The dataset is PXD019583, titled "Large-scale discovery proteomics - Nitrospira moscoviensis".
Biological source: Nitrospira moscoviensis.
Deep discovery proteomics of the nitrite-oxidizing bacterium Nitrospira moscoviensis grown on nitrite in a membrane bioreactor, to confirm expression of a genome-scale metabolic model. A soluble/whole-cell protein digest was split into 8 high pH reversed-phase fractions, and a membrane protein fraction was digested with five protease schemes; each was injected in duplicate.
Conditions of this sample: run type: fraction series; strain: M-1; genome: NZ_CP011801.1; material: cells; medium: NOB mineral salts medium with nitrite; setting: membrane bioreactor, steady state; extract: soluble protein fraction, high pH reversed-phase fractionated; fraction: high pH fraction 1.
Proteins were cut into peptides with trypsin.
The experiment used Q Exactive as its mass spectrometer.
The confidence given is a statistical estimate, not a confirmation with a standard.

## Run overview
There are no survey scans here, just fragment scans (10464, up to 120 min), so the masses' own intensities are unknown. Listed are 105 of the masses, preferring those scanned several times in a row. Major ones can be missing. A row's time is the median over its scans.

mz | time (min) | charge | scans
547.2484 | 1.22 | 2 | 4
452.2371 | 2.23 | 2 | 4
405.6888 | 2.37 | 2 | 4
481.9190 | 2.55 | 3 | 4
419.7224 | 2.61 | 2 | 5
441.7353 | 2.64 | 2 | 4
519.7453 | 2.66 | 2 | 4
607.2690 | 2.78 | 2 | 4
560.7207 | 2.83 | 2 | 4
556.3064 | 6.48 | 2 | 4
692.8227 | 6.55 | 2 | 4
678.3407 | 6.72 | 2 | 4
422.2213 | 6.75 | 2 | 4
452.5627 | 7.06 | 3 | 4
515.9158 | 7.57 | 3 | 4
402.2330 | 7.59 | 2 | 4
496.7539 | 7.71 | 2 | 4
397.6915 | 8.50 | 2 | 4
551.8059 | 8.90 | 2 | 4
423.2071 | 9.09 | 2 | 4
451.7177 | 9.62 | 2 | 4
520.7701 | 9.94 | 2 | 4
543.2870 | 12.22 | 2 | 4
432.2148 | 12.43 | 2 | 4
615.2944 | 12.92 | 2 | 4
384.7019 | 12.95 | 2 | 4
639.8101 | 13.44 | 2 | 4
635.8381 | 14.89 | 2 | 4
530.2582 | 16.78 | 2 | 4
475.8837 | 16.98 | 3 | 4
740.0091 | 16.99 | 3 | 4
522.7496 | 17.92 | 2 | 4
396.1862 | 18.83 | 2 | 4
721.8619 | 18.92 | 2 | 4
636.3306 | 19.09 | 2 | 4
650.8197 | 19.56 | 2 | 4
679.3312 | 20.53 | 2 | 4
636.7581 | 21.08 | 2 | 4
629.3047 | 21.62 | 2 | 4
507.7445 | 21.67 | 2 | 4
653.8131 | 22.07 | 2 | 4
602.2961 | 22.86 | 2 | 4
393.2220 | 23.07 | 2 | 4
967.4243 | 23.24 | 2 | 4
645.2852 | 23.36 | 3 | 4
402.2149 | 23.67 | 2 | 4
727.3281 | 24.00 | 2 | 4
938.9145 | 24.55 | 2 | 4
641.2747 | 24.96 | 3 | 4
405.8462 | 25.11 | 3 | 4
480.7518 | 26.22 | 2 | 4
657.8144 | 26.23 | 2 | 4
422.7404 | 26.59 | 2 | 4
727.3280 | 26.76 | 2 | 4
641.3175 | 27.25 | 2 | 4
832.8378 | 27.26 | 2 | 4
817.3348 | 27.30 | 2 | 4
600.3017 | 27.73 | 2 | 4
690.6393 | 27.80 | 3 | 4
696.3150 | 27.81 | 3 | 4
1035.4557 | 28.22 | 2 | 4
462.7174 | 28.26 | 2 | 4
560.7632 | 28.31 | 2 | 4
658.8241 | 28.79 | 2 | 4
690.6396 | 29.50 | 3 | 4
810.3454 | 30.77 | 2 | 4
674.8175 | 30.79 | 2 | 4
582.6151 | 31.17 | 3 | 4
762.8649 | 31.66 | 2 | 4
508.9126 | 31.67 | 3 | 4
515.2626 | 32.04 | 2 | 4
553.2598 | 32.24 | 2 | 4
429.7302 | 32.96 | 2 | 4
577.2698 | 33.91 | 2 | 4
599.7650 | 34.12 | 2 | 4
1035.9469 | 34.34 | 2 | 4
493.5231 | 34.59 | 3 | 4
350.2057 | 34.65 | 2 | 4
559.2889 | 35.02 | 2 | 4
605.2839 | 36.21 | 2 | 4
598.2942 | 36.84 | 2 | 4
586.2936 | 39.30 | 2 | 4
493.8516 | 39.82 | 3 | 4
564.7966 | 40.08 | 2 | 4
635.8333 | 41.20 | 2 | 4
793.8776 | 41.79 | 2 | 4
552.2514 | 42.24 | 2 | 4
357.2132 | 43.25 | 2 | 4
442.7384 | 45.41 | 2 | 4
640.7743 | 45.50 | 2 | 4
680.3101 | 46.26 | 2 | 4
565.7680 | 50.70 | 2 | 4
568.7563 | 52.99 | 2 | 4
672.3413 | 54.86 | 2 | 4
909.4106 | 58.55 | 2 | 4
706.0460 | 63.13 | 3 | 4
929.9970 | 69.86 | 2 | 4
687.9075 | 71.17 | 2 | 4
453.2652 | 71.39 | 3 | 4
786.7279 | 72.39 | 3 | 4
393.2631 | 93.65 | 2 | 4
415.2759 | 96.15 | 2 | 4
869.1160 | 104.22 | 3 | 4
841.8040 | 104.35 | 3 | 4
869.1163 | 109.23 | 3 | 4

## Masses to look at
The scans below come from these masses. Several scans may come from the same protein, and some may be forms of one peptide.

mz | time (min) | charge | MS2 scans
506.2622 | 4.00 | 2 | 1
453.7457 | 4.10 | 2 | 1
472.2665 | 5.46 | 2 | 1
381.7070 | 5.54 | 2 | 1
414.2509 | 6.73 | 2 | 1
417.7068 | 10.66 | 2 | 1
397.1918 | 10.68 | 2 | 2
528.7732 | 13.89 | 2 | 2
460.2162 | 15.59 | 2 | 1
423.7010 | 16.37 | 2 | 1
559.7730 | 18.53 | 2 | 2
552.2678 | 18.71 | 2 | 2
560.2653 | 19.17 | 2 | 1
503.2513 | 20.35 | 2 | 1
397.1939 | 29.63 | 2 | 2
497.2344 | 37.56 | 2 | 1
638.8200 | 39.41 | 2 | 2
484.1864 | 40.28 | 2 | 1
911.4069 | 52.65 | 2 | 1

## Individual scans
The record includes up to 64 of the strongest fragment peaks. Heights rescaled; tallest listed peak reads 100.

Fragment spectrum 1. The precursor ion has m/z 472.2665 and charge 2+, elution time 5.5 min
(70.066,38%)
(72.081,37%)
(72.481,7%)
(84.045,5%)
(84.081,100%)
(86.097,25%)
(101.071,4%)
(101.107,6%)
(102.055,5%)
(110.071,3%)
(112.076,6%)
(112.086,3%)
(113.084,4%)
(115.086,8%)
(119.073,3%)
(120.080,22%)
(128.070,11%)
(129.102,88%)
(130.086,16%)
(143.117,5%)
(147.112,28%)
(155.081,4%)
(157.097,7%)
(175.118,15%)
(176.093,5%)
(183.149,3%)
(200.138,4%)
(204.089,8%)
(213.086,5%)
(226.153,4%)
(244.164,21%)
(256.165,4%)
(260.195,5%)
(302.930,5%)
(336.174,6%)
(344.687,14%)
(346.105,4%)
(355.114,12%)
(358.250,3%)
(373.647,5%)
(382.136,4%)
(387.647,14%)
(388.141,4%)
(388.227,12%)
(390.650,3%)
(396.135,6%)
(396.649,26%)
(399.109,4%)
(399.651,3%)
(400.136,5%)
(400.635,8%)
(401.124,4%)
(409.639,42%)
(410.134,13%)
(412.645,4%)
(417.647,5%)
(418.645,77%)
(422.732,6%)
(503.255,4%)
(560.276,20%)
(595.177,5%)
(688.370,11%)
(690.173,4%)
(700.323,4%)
Sequences that fit:
#1 VGVKGDGGVR, probability 99%
Fragment ions:
72.081: imm V
84.081: imm K-17
101.107: imm K
112.086: imm R-17
129.102: a2
157.097: b2
175.118: y1
256.165: b3
336.174: y7-17(2+)
344.687: y7(2+)
388.227: y4
422.732: y9(2+)
503.255: y5
560.276: y6
688.370: y7

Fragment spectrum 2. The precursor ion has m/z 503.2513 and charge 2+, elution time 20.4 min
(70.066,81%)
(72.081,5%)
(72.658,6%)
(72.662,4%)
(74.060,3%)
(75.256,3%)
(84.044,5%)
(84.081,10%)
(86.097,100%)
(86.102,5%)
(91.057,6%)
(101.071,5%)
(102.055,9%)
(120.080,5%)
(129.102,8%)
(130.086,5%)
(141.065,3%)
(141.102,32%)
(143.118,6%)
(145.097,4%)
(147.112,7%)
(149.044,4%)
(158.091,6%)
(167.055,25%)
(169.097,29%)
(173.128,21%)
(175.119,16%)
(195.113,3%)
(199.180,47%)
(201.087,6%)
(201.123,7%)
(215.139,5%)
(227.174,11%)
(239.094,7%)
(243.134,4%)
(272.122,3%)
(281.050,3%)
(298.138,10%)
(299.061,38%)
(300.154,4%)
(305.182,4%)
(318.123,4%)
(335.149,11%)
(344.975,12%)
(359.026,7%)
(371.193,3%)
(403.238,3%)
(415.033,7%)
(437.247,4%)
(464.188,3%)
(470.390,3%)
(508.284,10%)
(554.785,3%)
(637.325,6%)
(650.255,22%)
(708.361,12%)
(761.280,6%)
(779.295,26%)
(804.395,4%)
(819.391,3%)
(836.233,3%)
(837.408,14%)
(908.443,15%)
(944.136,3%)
Sequences that fit:
#1 PAEAEAVYR, probability 99%
Fragment ions:
70.066: imm P
72.081: imm V
84.044: imm E-18
102.055: imm E
141.102: a2
158.091: y1-17
169.097: b2
175.119: y1
272.122: int. AEA
298.138: b3
300.154: int. EAV
437.247: y3
508.284: y4
637.325: y5
708.361: y6
819.391: y7-18
837.408: y7
908.443: y8

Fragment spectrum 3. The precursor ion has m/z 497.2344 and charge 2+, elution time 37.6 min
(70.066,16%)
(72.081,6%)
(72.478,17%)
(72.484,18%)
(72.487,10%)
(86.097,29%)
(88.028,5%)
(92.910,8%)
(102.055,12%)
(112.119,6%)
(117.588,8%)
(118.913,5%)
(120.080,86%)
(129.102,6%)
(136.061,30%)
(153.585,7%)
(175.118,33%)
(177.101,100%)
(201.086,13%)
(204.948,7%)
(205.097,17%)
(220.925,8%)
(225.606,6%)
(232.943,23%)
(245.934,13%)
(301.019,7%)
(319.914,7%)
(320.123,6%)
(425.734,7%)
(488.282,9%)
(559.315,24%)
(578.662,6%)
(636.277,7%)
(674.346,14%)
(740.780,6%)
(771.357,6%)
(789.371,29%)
Sequences that fit:
#1 GFDDAALER, probability 99%
Fragment ions:
86.097: imm L/I
102.055: imm E
120.080: imm F
175.118: y1
177.101: a2
205.097: b2
320.123: b3
488.282: y4
559.315: y5
674.346: y6
771.357: y7-18
789.371: y7

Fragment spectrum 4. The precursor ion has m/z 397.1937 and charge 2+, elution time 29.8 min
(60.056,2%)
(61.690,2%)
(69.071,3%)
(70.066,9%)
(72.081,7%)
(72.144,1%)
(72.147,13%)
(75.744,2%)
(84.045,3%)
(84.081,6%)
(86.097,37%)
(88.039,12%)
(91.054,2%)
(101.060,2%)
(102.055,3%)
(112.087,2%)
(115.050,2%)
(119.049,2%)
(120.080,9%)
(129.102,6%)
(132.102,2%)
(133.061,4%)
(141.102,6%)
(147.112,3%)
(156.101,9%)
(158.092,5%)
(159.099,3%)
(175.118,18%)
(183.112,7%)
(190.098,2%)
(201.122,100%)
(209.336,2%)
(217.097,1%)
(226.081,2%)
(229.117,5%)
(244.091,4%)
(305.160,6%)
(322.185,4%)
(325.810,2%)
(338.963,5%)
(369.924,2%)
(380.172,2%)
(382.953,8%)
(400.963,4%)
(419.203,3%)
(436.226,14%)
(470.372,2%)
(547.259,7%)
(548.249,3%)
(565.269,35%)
Sequences that fit: no reliable match

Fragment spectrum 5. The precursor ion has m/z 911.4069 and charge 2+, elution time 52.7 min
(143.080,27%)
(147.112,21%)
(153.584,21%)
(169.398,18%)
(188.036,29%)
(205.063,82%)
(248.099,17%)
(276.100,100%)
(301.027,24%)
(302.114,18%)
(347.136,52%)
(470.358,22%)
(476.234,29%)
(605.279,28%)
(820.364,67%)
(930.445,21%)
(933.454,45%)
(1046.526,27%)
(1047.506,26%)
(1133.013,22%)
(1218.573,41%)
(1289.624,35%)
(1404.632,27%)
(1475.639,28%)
Sequences that fit:
#1 GM(ox)AAADAGDIISQEEAEK, probability 99%
Fragment ions:
143.080: int. AA
147.112: y1
205.063: b2
276.100: b3
347.136: b4
476.234: y4
605.279: y5
820.364: y7
933.454: y8
1046.526: y9
1218.573: y11
1289.624: y12
1404.632: y13
1475.639: b15

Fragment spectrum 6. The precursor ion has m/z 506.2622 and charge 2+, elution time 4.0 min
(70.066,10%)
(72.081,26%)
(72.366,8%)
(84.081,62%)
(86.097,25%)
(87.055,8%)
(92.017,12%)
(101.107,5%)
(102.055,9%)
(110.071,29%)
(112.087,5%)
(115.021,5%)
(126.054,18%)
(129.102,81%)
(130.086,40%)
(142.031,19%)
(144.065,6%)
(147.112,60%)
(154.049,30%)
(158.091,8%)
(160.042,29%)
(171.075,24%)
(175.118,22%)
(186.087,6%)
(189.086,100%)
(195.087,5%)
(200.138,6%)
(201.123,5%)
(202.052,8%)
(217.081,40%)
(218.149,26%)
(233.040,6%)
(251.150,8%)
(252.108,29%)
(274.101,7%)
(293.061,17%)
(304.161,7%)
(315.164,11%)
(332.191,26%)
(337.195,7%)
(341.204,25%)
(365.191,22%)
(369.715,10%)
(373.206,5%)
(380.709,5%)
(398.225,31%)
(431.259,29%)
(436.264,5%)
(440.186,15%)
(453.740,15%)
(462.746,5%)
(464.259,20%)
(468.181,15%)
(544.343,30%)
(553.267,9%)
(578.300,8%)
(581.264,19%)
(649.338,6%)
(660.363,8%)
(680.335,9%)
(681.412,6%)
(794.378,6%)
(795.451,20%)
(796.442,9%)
Sequences that fit:
#1 SEGGHLVNAK, probability 99%
Fragment ions:
72.081: imm V
84.081: imm K-17
86.097: imm L/I
87.055: imm N
101.107: imm K
102.055: imm E
110.071: imm H
129.102: y1-18
130.086: y1-17
147.112: y1
158.091: int. NA-28
186.087: int. NA
189.086: a2
195.087: int. GH
200.138: y2-18
201.123: y2-17
217.081: b2
218.149: y2
251.150: int. HL
252.108: int. GGH
274.101: b3
315.164: y3-17
332.191: y3
341.204: y6(2+)
365.191: int. GGHL
369.715: y7(2+)
398.225: y8(2+)
431.259: y4
440.186: a5
453.740: y9-18(2+)
462.746: y9(2+)
464.259: int. HLVN
468.181: b5
544.343: y5
553.267: a6
581.264: b6
680.335: b7
794.378: b8
795.451: y8

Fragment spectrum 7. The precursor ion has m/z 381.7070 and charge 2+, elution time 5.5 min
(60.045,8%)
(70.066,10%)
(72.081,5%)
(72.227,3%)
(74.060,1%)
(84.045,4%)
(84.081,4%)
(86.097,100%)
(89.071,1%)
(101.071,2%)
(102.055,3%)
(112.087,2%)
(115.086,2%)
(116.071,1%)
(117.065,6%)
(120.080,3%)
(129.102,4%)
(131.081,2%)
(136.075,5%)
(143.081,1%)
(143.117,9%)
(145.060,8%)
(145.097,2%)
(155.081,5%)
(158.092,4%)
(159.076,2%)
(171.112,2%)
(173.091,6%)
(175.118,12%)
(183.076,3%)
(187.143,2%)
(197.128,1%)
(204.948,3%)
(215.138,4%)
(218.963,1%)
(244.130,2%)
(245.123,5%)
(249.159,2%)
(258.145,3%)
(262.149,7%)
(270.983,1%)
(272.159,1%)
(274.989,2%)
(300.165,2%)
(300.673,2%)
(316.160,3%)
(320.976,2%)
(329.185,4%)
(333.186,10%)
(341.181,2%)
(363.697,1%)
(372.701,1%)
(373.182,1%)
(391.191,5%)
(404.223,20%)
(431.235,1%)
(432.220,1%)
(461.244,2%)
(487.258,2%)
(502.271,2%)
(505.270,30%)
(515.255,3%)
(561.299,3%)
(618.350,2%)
Sequences that fit:
#1 SGLTAASR, probability 99%
Fragment ions:
60.045: a1
74.060: imm T
86.097: imm L/I
112.087: imm R-17
115.086: int. AA-28
117.065: a2
131.081: int. AS-28
143.081: int. AA
143.117: int. GL-28
145.060: b2
145.097: int. TA-28
155.081: int. TA-18
158.092: y1-17
159.076: int. AS
171.112: int. GL
173.091: int. TA
175.118: y1
187.143: int. LT-28
197.128: int. LT-18
215.138: int. LT
244.130: y5-18(2+)
245.123: y2-17
258.145: b3
262.149: y2
272.159: int. GLT
300.673: y6-18(2+)
316.160: y3-17
329.185: y7-18(2+)
333.186: y3
341.181: b4-18
372.701: p-18(2+)
404.223: y4
487.258: y5-18
505.270: y5
618.350: y6

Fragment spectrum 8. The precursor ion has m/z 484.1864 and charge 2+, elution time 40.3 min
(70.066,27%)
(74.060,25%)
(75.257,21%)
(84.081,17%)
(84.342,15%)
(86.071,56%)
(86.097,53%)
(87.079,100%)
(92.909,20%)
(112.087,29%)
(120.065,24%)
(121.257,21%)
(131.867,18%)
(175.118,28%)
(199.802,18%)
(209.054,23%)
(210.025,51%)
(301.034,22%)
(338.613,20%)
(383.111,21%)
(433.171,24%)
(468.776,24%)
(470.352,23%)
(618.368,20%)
Sequences that fit: none found

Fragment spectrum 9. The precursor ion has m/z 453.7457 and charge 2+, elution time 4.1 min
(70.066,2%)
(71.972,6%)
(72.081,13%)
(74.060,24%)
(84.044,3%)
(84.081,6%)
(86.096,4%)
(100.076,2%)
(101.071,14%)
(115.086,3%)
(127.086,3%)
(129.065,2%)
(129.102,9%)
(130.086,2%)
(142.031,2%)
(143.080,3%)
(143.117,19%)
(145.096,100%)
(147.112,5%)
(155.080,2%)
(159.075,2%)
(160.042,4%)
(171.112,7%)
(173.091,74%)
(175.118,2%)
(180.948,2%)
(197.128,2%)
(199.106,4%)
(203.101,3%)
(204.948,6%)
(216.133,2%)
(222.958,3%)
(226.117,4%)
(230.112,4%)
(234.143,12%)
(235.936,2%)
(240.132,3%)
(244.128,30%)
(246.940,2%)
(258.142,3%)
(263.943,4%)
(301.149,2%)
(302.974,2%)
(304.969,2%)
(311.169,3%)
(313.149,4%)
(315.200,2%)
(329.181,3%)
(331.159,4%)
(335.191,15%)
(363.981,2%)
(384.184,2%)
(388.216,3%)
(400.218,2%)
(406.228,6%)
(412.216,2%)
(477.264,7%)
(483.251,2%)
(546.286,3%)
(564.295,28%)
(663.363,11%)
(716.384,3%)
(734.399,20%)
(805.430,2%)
Sequences that fit:
#1 TAAVSAATSK, probability 99%
Fragment ions:
72.081: imm V
74.060: a1
84.081: imm K-17
115.086: int. AA-28
129.102: y1-18
130.086: y1-17
143.080: int. AA
143.117: int. AV-28
145.096: a2
147.112: y1
155.080: b2-18
159.075: int. SA
171.112: int. AV
173.091: b2
216.133: a3
226.117: b3-18
230.112: int. SAA
234.143: y2
240.132: int. AVS-18
244.128: b3
258.142: int. AVS
329.181: int. AAVS
331.159: int. SAAT
335.191: y3
388.216: y4-18
406.228: y4
412.216: b5-18
477.264: y5
483.251: b6-18
546.286: y6-18
564.295: y6
663.363: y7
716.384: y8-18
734.399: y8
805.430: y9

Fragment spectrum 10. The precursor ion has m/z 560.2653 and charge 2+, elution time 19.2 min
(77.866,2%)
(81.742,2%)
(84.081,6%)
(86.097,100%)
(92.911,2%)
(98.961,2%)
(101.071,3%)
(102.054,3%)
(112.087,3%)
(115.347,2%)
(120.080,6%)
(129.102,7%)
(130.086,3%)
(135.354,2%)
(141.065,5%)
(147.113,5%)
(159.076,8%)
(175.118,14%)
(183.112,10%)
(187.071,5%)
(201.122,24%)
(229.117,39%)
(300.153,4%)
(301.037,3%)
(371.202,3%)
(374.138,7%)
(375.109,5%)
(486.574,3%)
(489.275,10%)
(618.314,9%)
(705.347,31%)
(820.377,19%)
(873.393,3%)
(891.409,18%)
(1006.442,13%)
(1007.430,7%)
Sequences that fit:
#1 IDAN(deam)SETNVR, probability 99%
Fragment ions:
86.097: imm L/I
102.054: imm E
112.087: imm R-17
159.076: int. DA-28
175.118: y1
187.071: int. DA
201.122: a2
229.117: b2
300.153: b3
371.202: y3-17
489.275: y4
618.314: y5
705.347: y6
820.377: y7
873.393: y8-18
891.409: y8
1006.442: y9

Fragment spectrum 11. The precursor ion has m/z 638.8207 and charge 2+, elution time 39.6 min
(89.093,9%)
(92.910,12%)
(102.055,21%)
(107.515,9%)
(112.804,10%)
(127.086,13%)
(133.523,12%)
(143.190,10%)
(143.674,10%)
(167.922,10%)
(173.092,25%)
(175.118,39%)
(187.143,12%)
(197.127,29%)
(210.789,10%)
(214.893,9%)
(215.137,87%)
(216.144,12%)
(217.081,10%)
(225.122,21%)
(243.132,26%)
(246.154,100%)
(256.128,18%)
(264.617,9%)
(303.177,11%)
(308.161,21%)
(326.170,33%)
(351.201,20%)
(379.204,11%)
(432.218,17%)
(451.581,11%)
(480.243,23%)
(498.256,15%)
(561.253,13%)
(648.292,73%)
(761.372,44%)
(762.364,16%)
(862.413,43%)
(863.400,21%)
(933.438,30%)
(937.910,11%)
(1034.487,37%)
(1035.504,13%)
Sequences that fit:
#1 ELTATISEADAR, probability 99%
Fragment ions:
102.055: a1
173.092: int. TA
175.118: y1
215.137: a2
217.081: int. SE
225.122: b2-18
243.132: b2
246.154: y2
326.170: b3-18
432.218: y4
498.256: b5-18
561.253: y5
648.292: y6
761.372: y7
862.413: y8
1034.487: y10

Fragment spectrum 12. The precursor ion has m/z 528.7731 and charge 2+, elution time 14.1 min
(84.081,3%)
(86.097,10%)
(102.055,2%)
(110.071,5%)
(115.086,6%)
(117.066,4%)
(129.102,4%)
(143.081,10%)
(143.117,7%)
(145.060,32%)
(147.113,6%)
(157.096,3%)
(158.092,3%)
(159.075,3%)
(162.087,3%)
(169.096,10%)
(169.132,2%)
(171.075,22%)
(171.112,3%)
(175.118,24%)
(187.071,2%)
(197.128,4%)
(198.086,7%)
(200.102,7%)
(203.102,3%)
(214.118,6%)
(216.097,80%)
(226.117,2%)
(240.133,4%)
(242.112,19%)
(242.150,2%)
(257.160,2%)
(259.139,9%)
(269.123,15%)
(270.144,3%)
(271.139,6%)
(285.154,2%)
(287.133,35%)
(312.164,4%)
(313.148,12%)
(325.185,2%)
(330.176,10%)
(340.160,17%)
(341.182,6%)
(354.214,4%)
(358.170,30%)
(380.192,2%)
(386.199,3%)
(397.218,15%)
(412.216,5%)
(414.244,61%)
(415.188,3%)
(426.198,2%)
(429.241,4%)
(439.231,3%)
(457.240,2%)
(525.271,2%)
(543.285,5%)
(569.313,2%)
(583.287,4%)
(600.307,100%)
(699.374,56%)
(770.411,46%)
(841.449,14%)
Sequences that fit:
#1 SGAAAVGEPAAR, probability 99%
Fragment ions:
102.055: imm E
115.086: int. AA-28
117.066: a2
129.102: int. VG-28
143.081: int. AA
143.117: int. AV-28
145.060: b2
157.096: int. VG
158.092: y1-17
159.075: int. GE-28
169.096: int. PA
171.112: int. AV
175.118: y1
187.071: int. GE
198.086: b3-18
200.102: int. GAA
214.118: int. AAA
216.097: b3
240.133: int. PAA
242.150: int. AAV
259.139: a4
269.123: b4-18
271.139: int. GAAA
287.133: b4
330.176: a5
340.160: b5-18
341.182: y7-18(2+)
358.170: b5
397.218: y4-17
414.244: y4
429.241: a6
439.231: b6-18
457.240: b6
525.271: y5-18
543.285: y5
600.307: y6
699.374: y7
770.411: y8
841.449: y9

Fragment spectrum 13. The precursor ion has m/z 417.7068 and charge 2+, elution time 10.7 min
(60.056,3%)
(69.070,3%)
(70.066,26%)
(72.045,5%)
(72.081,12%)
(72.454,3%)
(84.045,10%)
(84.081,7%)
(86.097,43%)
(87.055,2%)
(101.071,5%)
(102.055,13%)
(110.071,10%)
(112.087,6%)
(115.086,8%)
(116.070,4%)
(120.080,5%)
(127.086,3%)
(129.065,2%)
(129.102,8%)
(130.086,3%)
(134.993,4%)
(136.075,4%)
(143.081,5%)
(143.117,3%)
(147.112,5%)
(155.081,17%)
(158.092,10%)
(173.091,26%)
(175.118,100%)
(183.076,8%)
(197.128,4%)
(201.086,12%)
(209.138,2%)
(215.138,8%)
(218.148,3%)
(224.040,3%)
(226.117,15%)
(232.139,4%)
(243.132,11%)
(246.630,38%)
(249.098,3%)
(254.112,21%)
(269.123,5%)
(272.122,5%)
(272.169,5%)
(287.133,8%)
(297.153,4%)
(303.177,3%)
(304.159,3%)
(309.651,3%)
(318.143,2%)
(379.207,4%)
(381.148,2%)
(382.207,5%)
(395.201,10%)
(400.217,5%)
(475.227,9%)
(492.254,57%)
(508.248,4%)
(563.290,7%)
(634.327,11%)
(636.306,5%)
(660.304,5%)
Sequences that fit:
#1 EAAAPGYR, probability 99%
Fragment ions:
70.066: imm P
84.045: imm E-18
102.055: a1
112.087: imm R-17
115.086: int. AA-28
127.086: int. PG-28
136.075: imm Y
143.081: int. AA
155.081: int. PG
158.092: y1-17
173.091: a2
175.118: y1
183.076: b2-18
201.086: b2
226.117: int. APG
246.630: y4(2+)
254.112: b3-18
272.122: b3
297.153: int. AAPG
318.143: int. PGY
395.201: y3
475.227: y4-17
492.254: y4
563.290: y5
634.327: y6

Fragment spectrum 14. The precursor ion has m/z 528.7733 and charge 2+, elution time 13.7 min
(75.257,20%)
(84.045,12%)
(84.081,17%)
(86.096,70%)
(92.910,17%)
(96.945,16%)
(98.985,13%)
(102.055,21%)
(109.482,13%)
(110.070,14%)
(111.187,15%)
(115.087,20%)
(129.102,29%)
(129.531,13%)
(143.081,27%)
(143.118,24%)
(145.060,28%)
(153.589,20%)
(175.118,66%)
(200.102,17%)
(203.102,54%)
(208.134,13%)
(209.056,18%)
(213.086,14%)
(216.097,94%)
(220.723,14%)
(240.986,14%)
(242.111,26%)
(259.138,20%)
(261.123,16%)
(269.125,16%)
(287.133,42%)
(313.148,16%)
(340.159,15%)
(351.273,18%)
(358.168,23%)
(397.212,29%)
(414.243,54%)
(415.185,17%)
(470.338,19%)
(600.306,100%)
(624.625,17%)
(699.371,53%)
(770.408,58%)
Same precursor as scan 12 and at about the same time. Recurring here: scan 12's b3, b4, b5, y1, y4, y6, y7 and y8.
Sequences that fit:
#1 SGAAAVGEPAAR, probability 99%
Fragment ions:
84.045: imm E-18
102.055: imm E
115.087: int. AA-28
143.081: int. AA
145.060: b2
175.118: y1
200.102: int. GAA
216.097: b3
259.138: a4
269.125: b4-18
287.133: b4
340.159: b5-18
358.168: b5
397.212: y4-17
414.243: y4
600.306: y6
699.371: y7
770.408: y8

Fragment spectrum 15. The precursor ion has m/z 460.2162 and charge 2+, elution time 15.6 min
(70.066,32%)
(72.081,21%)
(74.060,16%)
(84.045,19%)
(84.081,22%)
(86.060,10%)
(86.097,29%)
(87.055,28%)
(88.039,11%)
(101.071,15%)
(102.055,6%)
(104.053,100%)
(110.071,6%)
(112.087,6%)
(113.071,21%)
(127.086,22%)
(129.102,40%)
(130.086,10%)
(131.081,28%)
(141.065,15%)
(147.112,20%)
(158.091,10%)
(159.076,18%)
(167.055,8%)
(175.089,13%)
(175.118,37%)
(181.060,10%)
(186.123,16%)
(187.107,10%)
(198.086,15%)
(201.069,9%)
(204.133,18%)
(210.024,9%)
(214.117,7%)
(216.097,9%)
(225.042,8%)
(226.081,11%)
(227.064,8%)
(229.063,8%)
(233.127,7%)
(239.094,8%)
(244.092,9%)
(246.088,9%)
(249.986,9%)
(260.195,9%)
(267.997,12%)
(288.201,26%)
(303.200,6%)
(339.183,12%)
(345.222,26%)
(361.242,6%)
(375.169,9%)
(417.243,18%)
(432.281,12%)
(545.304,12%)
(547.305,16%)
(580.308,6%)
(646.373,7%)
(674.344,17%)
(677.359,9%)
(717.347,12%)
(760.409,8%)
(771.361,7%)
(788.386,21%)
Sequences that fit:
#1 MNEQELR, probability 99%
Fragment ions:
84.045: imm E-18
86.097: imm L/I
87.055: imm N
101.071: imm Q
102.055: imm E
104.053: imm M
112.087: imm R-17
158.091: y1-17
175.118: y1
229.063: b2-17
246.088: b2
288.201: y2
417.243: y3
545.304: y4
674.344: y5
771.361: y6-17
788.386: y6

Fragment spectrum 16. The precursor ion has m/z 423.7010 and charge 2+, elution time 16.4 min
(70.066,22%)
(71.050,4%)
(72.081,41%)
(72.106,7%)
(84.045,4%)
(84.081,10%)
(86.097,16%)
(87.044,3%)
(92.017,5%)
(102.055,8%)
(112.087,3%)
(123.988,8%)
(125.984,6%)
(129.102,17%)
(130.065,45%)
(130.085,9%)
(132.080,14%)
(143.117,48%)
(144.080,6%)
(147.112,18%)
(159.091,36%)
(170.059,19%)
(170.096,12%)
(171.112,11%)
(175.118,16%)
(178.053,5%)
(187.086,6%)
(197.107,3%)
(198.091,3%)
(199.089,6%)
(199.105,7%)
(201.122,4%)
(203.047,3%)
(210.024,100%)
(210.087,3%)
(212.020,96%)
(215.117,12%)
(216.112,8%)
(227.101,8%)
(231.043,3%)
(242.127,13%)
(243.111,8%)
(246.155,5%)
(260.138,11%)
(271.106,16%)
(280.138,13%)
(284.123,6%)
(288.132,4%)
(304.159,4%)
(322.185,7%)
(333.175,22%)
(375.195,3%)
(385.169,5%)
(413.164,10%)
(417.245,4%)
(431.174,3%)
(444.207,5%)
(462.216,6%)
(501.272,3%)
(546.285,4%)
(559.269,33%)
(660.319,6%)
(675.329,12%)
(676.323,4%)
Sequences that fit:
#1 WTPEGEK, probability 99%
Fragment ions:
70.066: imm P
84.045: imm E-18
84.081: imm K-17
102.055: imm E
129.102: y1-18
130.085: y1-17
147.112: y1
159.091: imm W
260.138: a2
280.138: y5(2+)
284.123: int. PEG
288.132: b2
333.175: y3
385.169: int. TPEG
413.164: int. PEGE
444.207: y4-18
462.216: y4
559.269: y5
660.319: y6

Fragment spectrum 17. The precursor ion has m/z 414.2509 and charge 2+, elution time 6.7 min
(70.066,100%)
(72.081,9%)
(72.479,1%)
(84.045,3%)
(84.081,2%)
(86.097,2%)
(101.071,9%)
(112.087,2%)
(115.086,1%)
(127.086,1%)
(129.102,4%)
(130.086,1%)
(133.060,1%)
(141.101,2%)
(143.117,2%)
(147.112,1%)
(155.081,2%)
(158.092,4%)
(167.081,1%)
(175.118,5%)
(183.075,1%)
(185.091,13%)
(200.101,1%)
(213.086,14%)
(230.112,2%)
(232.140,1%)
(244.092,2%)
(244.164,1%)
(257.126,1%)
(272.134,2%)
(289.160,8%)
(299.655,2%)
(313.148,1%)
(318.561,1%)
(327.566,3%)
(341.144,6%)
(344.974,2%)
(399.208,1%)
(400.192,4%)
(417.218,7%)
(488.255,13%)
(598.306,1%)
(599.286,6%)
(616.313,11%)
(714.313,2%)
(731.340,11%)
Sequences that fit:
#1 VAGDKLPK, probability 85%
#2 something else, probability 15%
Fragment ions:
70.066: imm P
72.081: imm V
84.081: imm K-17
86.097: imm L/I
129.102: y1-18
130.086: y1-17
143.117: a2
147.112: y1
244.092: int. AGD
244.164: y2

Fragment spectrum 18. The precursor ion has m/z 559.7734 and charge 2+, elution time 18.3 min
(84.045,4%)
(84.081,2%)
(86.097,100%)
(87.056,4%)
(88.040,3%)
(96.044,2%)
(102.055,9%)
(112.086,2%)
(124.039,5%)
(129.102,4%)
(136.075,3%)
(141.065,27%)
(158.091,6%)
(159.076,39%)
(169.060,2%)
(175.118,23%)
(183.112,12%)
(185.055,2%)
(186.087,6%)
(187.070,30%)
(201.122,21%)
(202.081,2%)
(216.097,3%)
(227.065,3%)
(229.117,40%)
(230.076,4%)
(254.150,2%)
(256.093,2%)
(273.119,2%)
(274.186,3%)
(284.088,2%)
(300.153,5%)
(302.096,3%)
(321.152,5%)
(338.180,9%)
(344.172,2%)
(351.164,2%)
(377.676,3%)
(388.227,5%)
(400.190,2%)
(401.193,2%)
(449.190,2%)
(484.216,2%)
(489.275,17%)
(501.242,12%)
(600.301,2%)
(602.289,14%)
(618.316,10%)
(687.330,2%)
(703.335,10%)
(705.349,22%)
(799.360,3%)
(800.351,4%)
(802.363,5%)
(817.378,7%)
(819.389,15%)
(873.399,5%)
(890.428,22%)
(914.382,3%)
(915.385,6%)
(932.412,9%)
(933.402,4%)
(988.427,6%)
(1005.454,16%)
Against scan 10, this peptide measures about 0.98 Da lighter. Recurring here: scan 10's b2, b3, y1, y4, y5 and y6. Shifted by that mass: scan 10's y7 to 819.389, y8 to 890.428, y9 to 1005.454.
Sequences that fit:
#1 IDANSETNVR, probability 99%
Fragment ions:
84.045: imm E-18
86.097: imm L/I
87.056: imm N
88.040: imm D
102.055: imm E
112.086: imm R-17
158.091: y1-17
175.118: y1
186.087: int. AN
201.122: a2
202.081: int. NS
216.097: int. TN
229.117: b2
273.119: int. ANS
274.186: y2
300.153: b3
344.172: y6-18(2+)
388.227: y3
401.193: y7-18(2+)
489.275: y4
600.301: y5-18
618.316: y5
705.349: y6
802.363: y7-17
819.389: y7
873.399: y8-17
890.428: y8
988.427: y9-17
1005.454: y9
Probably mixed in: GEDNTTYYR, charge 2, m/z 559.74; its peaks: b2 187.070, b3 302.096, y2 338.180, y3 501.242, y4 602.289, y5 703.335, y6 817.378, y7 932.412

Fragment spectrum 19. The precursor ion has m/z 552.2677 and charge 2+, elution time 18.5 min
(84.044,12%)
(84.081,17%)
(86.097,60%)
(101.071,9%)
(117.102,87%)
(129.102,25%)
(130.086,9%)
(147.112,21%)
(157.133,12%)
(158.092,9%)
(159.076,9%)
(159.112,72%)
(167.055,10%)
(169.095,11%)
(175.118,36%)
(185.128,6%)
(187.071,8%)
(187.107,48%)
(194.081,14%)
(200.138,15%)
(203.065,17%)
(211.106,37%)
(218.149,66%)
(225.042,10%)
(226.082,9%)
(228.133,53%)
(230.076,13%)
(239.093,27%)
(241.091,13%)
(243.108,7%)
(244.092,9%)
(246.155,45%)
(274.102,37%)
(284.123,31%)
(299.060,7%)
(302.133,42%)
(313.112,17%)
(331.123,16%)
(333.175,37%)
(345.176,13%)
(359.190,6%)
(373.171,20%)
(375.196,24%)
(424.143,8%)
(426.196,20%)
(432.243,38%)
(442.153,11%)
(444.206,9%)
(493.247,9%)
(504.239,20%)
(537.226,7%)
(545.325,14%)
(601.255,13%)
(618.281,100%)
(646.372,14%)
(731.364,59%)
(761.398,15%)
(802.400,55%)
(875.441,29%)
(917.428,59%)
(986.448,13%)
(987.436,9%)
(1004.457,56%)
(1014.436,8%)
Sequences that fit:
#1 VSDAINEEAR, probability 99%
Fragment ions:
84.044: imm E-18
86.097: imm L/I
157.133: int. AI-28
158.092: y1-17
159.076: int. DA-28
159.112: a2
169.095: b2-18
175.118: y1
185.128: int. AI
187.071: int. DA
187.107: b2
203.065: int. SD
226.082: int. NE-18
244.092: int. NE
246.155: y2
274.102: int. SDA
284.123: b3-18
302.133: b3
345.176: a4
373.171: b4
375.196: y3
504.239: y4
601.255: y5-17
618.281: y5
731.364: y6
802.400: y7
917.428: y8
986.448: y9-18
987.436: y9-17
1004.457: y9
Probably mixed in: VQNDTIVDAK, charge 2, m/z 551.79; its peaks: y1 147.112, y2 218.149, b2 228.133, y3 333.175, y4 432.243, y5 545.325, y6 646.372, y7 761.398, y8 875.441

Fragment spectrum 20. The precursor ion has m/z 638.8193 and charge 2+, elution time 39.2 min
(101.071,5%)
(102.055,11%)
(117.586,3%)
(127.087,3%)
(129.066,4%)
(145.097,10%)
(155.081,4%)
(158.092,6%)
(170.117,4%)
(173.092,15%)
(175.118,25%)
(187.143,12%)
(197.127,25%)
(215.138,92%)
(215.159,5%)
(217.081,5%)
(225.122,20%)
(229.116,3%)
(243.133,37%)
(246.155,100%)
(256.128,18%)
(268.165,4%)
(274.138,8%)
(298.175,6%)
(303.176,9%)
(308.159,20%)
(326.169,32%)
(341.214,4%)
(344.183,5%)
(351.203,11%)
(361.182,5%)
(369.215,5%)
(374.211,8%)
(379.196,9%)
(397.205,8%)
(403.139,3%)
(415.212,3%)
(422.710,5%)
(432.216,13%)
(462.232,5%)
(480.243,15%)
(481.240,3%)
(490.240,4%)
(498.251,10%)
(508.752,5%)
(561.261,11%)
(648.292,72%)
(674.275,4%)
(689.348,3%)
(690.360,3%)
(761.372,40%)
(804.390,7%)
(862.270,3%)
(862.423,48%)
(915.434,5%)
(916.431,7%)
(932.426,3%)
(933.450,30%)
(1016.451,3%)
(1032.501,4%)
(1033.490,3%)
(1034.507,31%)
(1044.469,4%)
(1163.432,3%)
The same precursor as scan 11 and at about the same time. Recurring here: scan 11's y1, y2, y4, y5, y6, y7, y8 and y10.
Sequences that fit:
#1 ELTATISEADAR, probability 99%
Fragment ions:
102.055: a1
145.097: int. TA-28
155.081: int. TA-18
158.092: y1-17
173.092: int. TA
175.118: y1
215.138: a2
217.081: int. SE
225.122: b2-18
243.133: b2
246.155: y2
256.128: int. TAT-18
274.138: int. TAT
326.169: b3-18
344.183: b3
361.182: y3
397.205: b4-18
415.212: b4
422.710: y8-18(2+)
432.216: y4
498.251: b5-18
508.752: y10-18(2+)
561.261: y5
648.292: y6
761.372: y7
862.423: y8
916.431: y9-17
933.450: y9
1034.507: y10

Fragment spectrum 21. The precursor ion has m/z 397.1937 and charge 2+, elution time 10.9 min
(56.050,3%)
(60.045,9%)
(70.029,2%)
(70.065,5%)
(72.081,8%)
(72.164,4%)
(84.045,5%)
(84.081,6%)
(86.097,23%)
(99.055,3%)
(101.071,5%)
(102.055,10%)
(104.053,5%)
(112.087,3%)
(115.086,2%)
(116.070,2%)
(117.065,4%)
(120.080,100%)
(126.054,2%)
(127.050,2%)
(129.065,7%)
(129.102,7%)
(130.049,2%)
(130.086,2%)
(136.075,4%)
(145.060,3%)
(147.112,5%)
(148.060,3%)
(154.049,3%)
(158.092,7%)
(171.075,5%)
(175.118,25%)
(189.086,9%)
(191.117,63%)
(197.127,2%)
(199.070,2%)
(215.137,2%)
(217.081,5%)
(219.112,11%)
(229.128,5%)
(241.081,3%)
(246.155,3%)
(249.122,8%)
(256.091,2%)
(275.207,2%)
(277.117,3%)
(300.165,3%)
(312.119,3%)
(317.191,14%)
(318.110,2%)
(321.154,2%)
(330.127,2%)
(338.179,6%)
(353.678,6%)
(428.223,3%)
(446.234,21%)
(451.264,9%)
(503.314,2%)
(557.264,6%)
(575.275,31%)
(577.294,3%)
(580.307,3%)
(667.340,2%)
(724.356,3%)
Sequences that fit:
#1 AFEEAAR, probability 99%
Fragment ions:
84.045: imm E-18
102.055: imm E
112.087: imm R-17
120.080: imm F
158.092: y1-17
175.118: y1
191.117: a2
219.112: b2
229.128: y2-17
246.155: y2
249.122: int. FE-28
277.117: int. FE
300.165: y3-17
312.119: int. EEA-18
317.191: y3
330.127: int. EEA
428.223: y4-18
446.234: y4
557.264: y5-18
575.275: y5

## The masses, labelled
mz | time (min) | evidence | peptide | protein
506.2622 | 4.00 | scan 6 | SEGGHLVNAK | sdhA or nadB
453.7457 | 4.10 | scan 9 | TAAVSAATSK | Uncharacterized protein (A0A0K2GIW1)
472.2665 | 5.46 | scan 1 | VGVKGDGGVR | PDZ domain-containing protein (A0A0K2G6I2)
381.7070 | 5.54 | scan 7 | SGLTAASR | sdhA or nadB
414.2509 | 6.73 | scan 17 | VAGDKLPK | PDZ domain-containing protein (A0A0K2G6I2)
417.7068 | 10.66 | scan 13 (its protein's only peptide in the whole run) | EAAAPGYR | leuD (rests on one peptide)
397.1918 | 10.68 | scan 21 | AFEEAAR | Uncharacterized protein (A0A0K2GJT0)
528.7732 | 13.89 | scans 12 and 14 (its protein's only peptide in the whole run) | SGAAAVGEPAAR | Sigma subunit DNA-directed RNA polymerase (A0A0K2GBK0) (rests on one peptide)
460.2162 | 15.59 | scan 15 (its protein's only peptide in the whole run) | MNEQELR | pdhA (rests on one peptide)
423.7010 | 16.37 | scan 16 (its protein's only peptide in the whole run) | WTPEGEK | DUF5666 domain-containing protein (A0A0K2GJD1) (rests on one peptide)
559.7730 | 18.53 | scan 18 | IDANSETNVR | sdhA or nadB
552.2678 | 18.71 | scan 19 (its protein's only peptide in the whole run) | VSDAINEEAR | Uncharacterized protein (A0A0K2GI85) (rests on one peptide)
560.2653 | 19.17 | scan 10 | IDAN(deam)SETNVR | sdhA or nadB
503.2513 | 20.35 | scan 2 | PAEAEAVYR | Uncharacterized protein (A0A0K2GJT0)
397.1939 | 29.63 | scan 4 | unassigned | -
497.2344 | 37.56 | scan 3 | GFDDAALER | nrdJ
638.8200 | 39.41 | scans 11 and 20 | ELTATISEADAR | Uncharacterized protein (A0A0K2GJT0)
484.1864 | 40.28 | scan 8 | unassigned | -
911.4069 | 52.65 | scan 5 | GM(ox)AAADAGDIISQEEAEK | Uncharacterized protein (A0A0K2GA38)

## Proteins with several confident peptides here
- Scans 1 and 17: 2 peptides of PDZ domain-containing protein (NITMOv2_0141, A0A0K2G6I2). These scans cover residues 116-125 and 132-139 of its 150 residues.
- Scans 2, 11, 20 and 21: 3 peptides of Uncharacterized protein (NITMOv2_4828, A0A0K2GJT0). These scans cover residues 104-110, 355-366 and 515-523 of its 575 residues.
- Scans 6, 7, 10 and 18: 3 peptides of Succinate dehydrogenase/fumarate reductase, flavoprotein subunit (sdhA or nadB, A0A0K2G833). These scans cover residues 334-343, 434-443 and 476-483 of its 527 residues.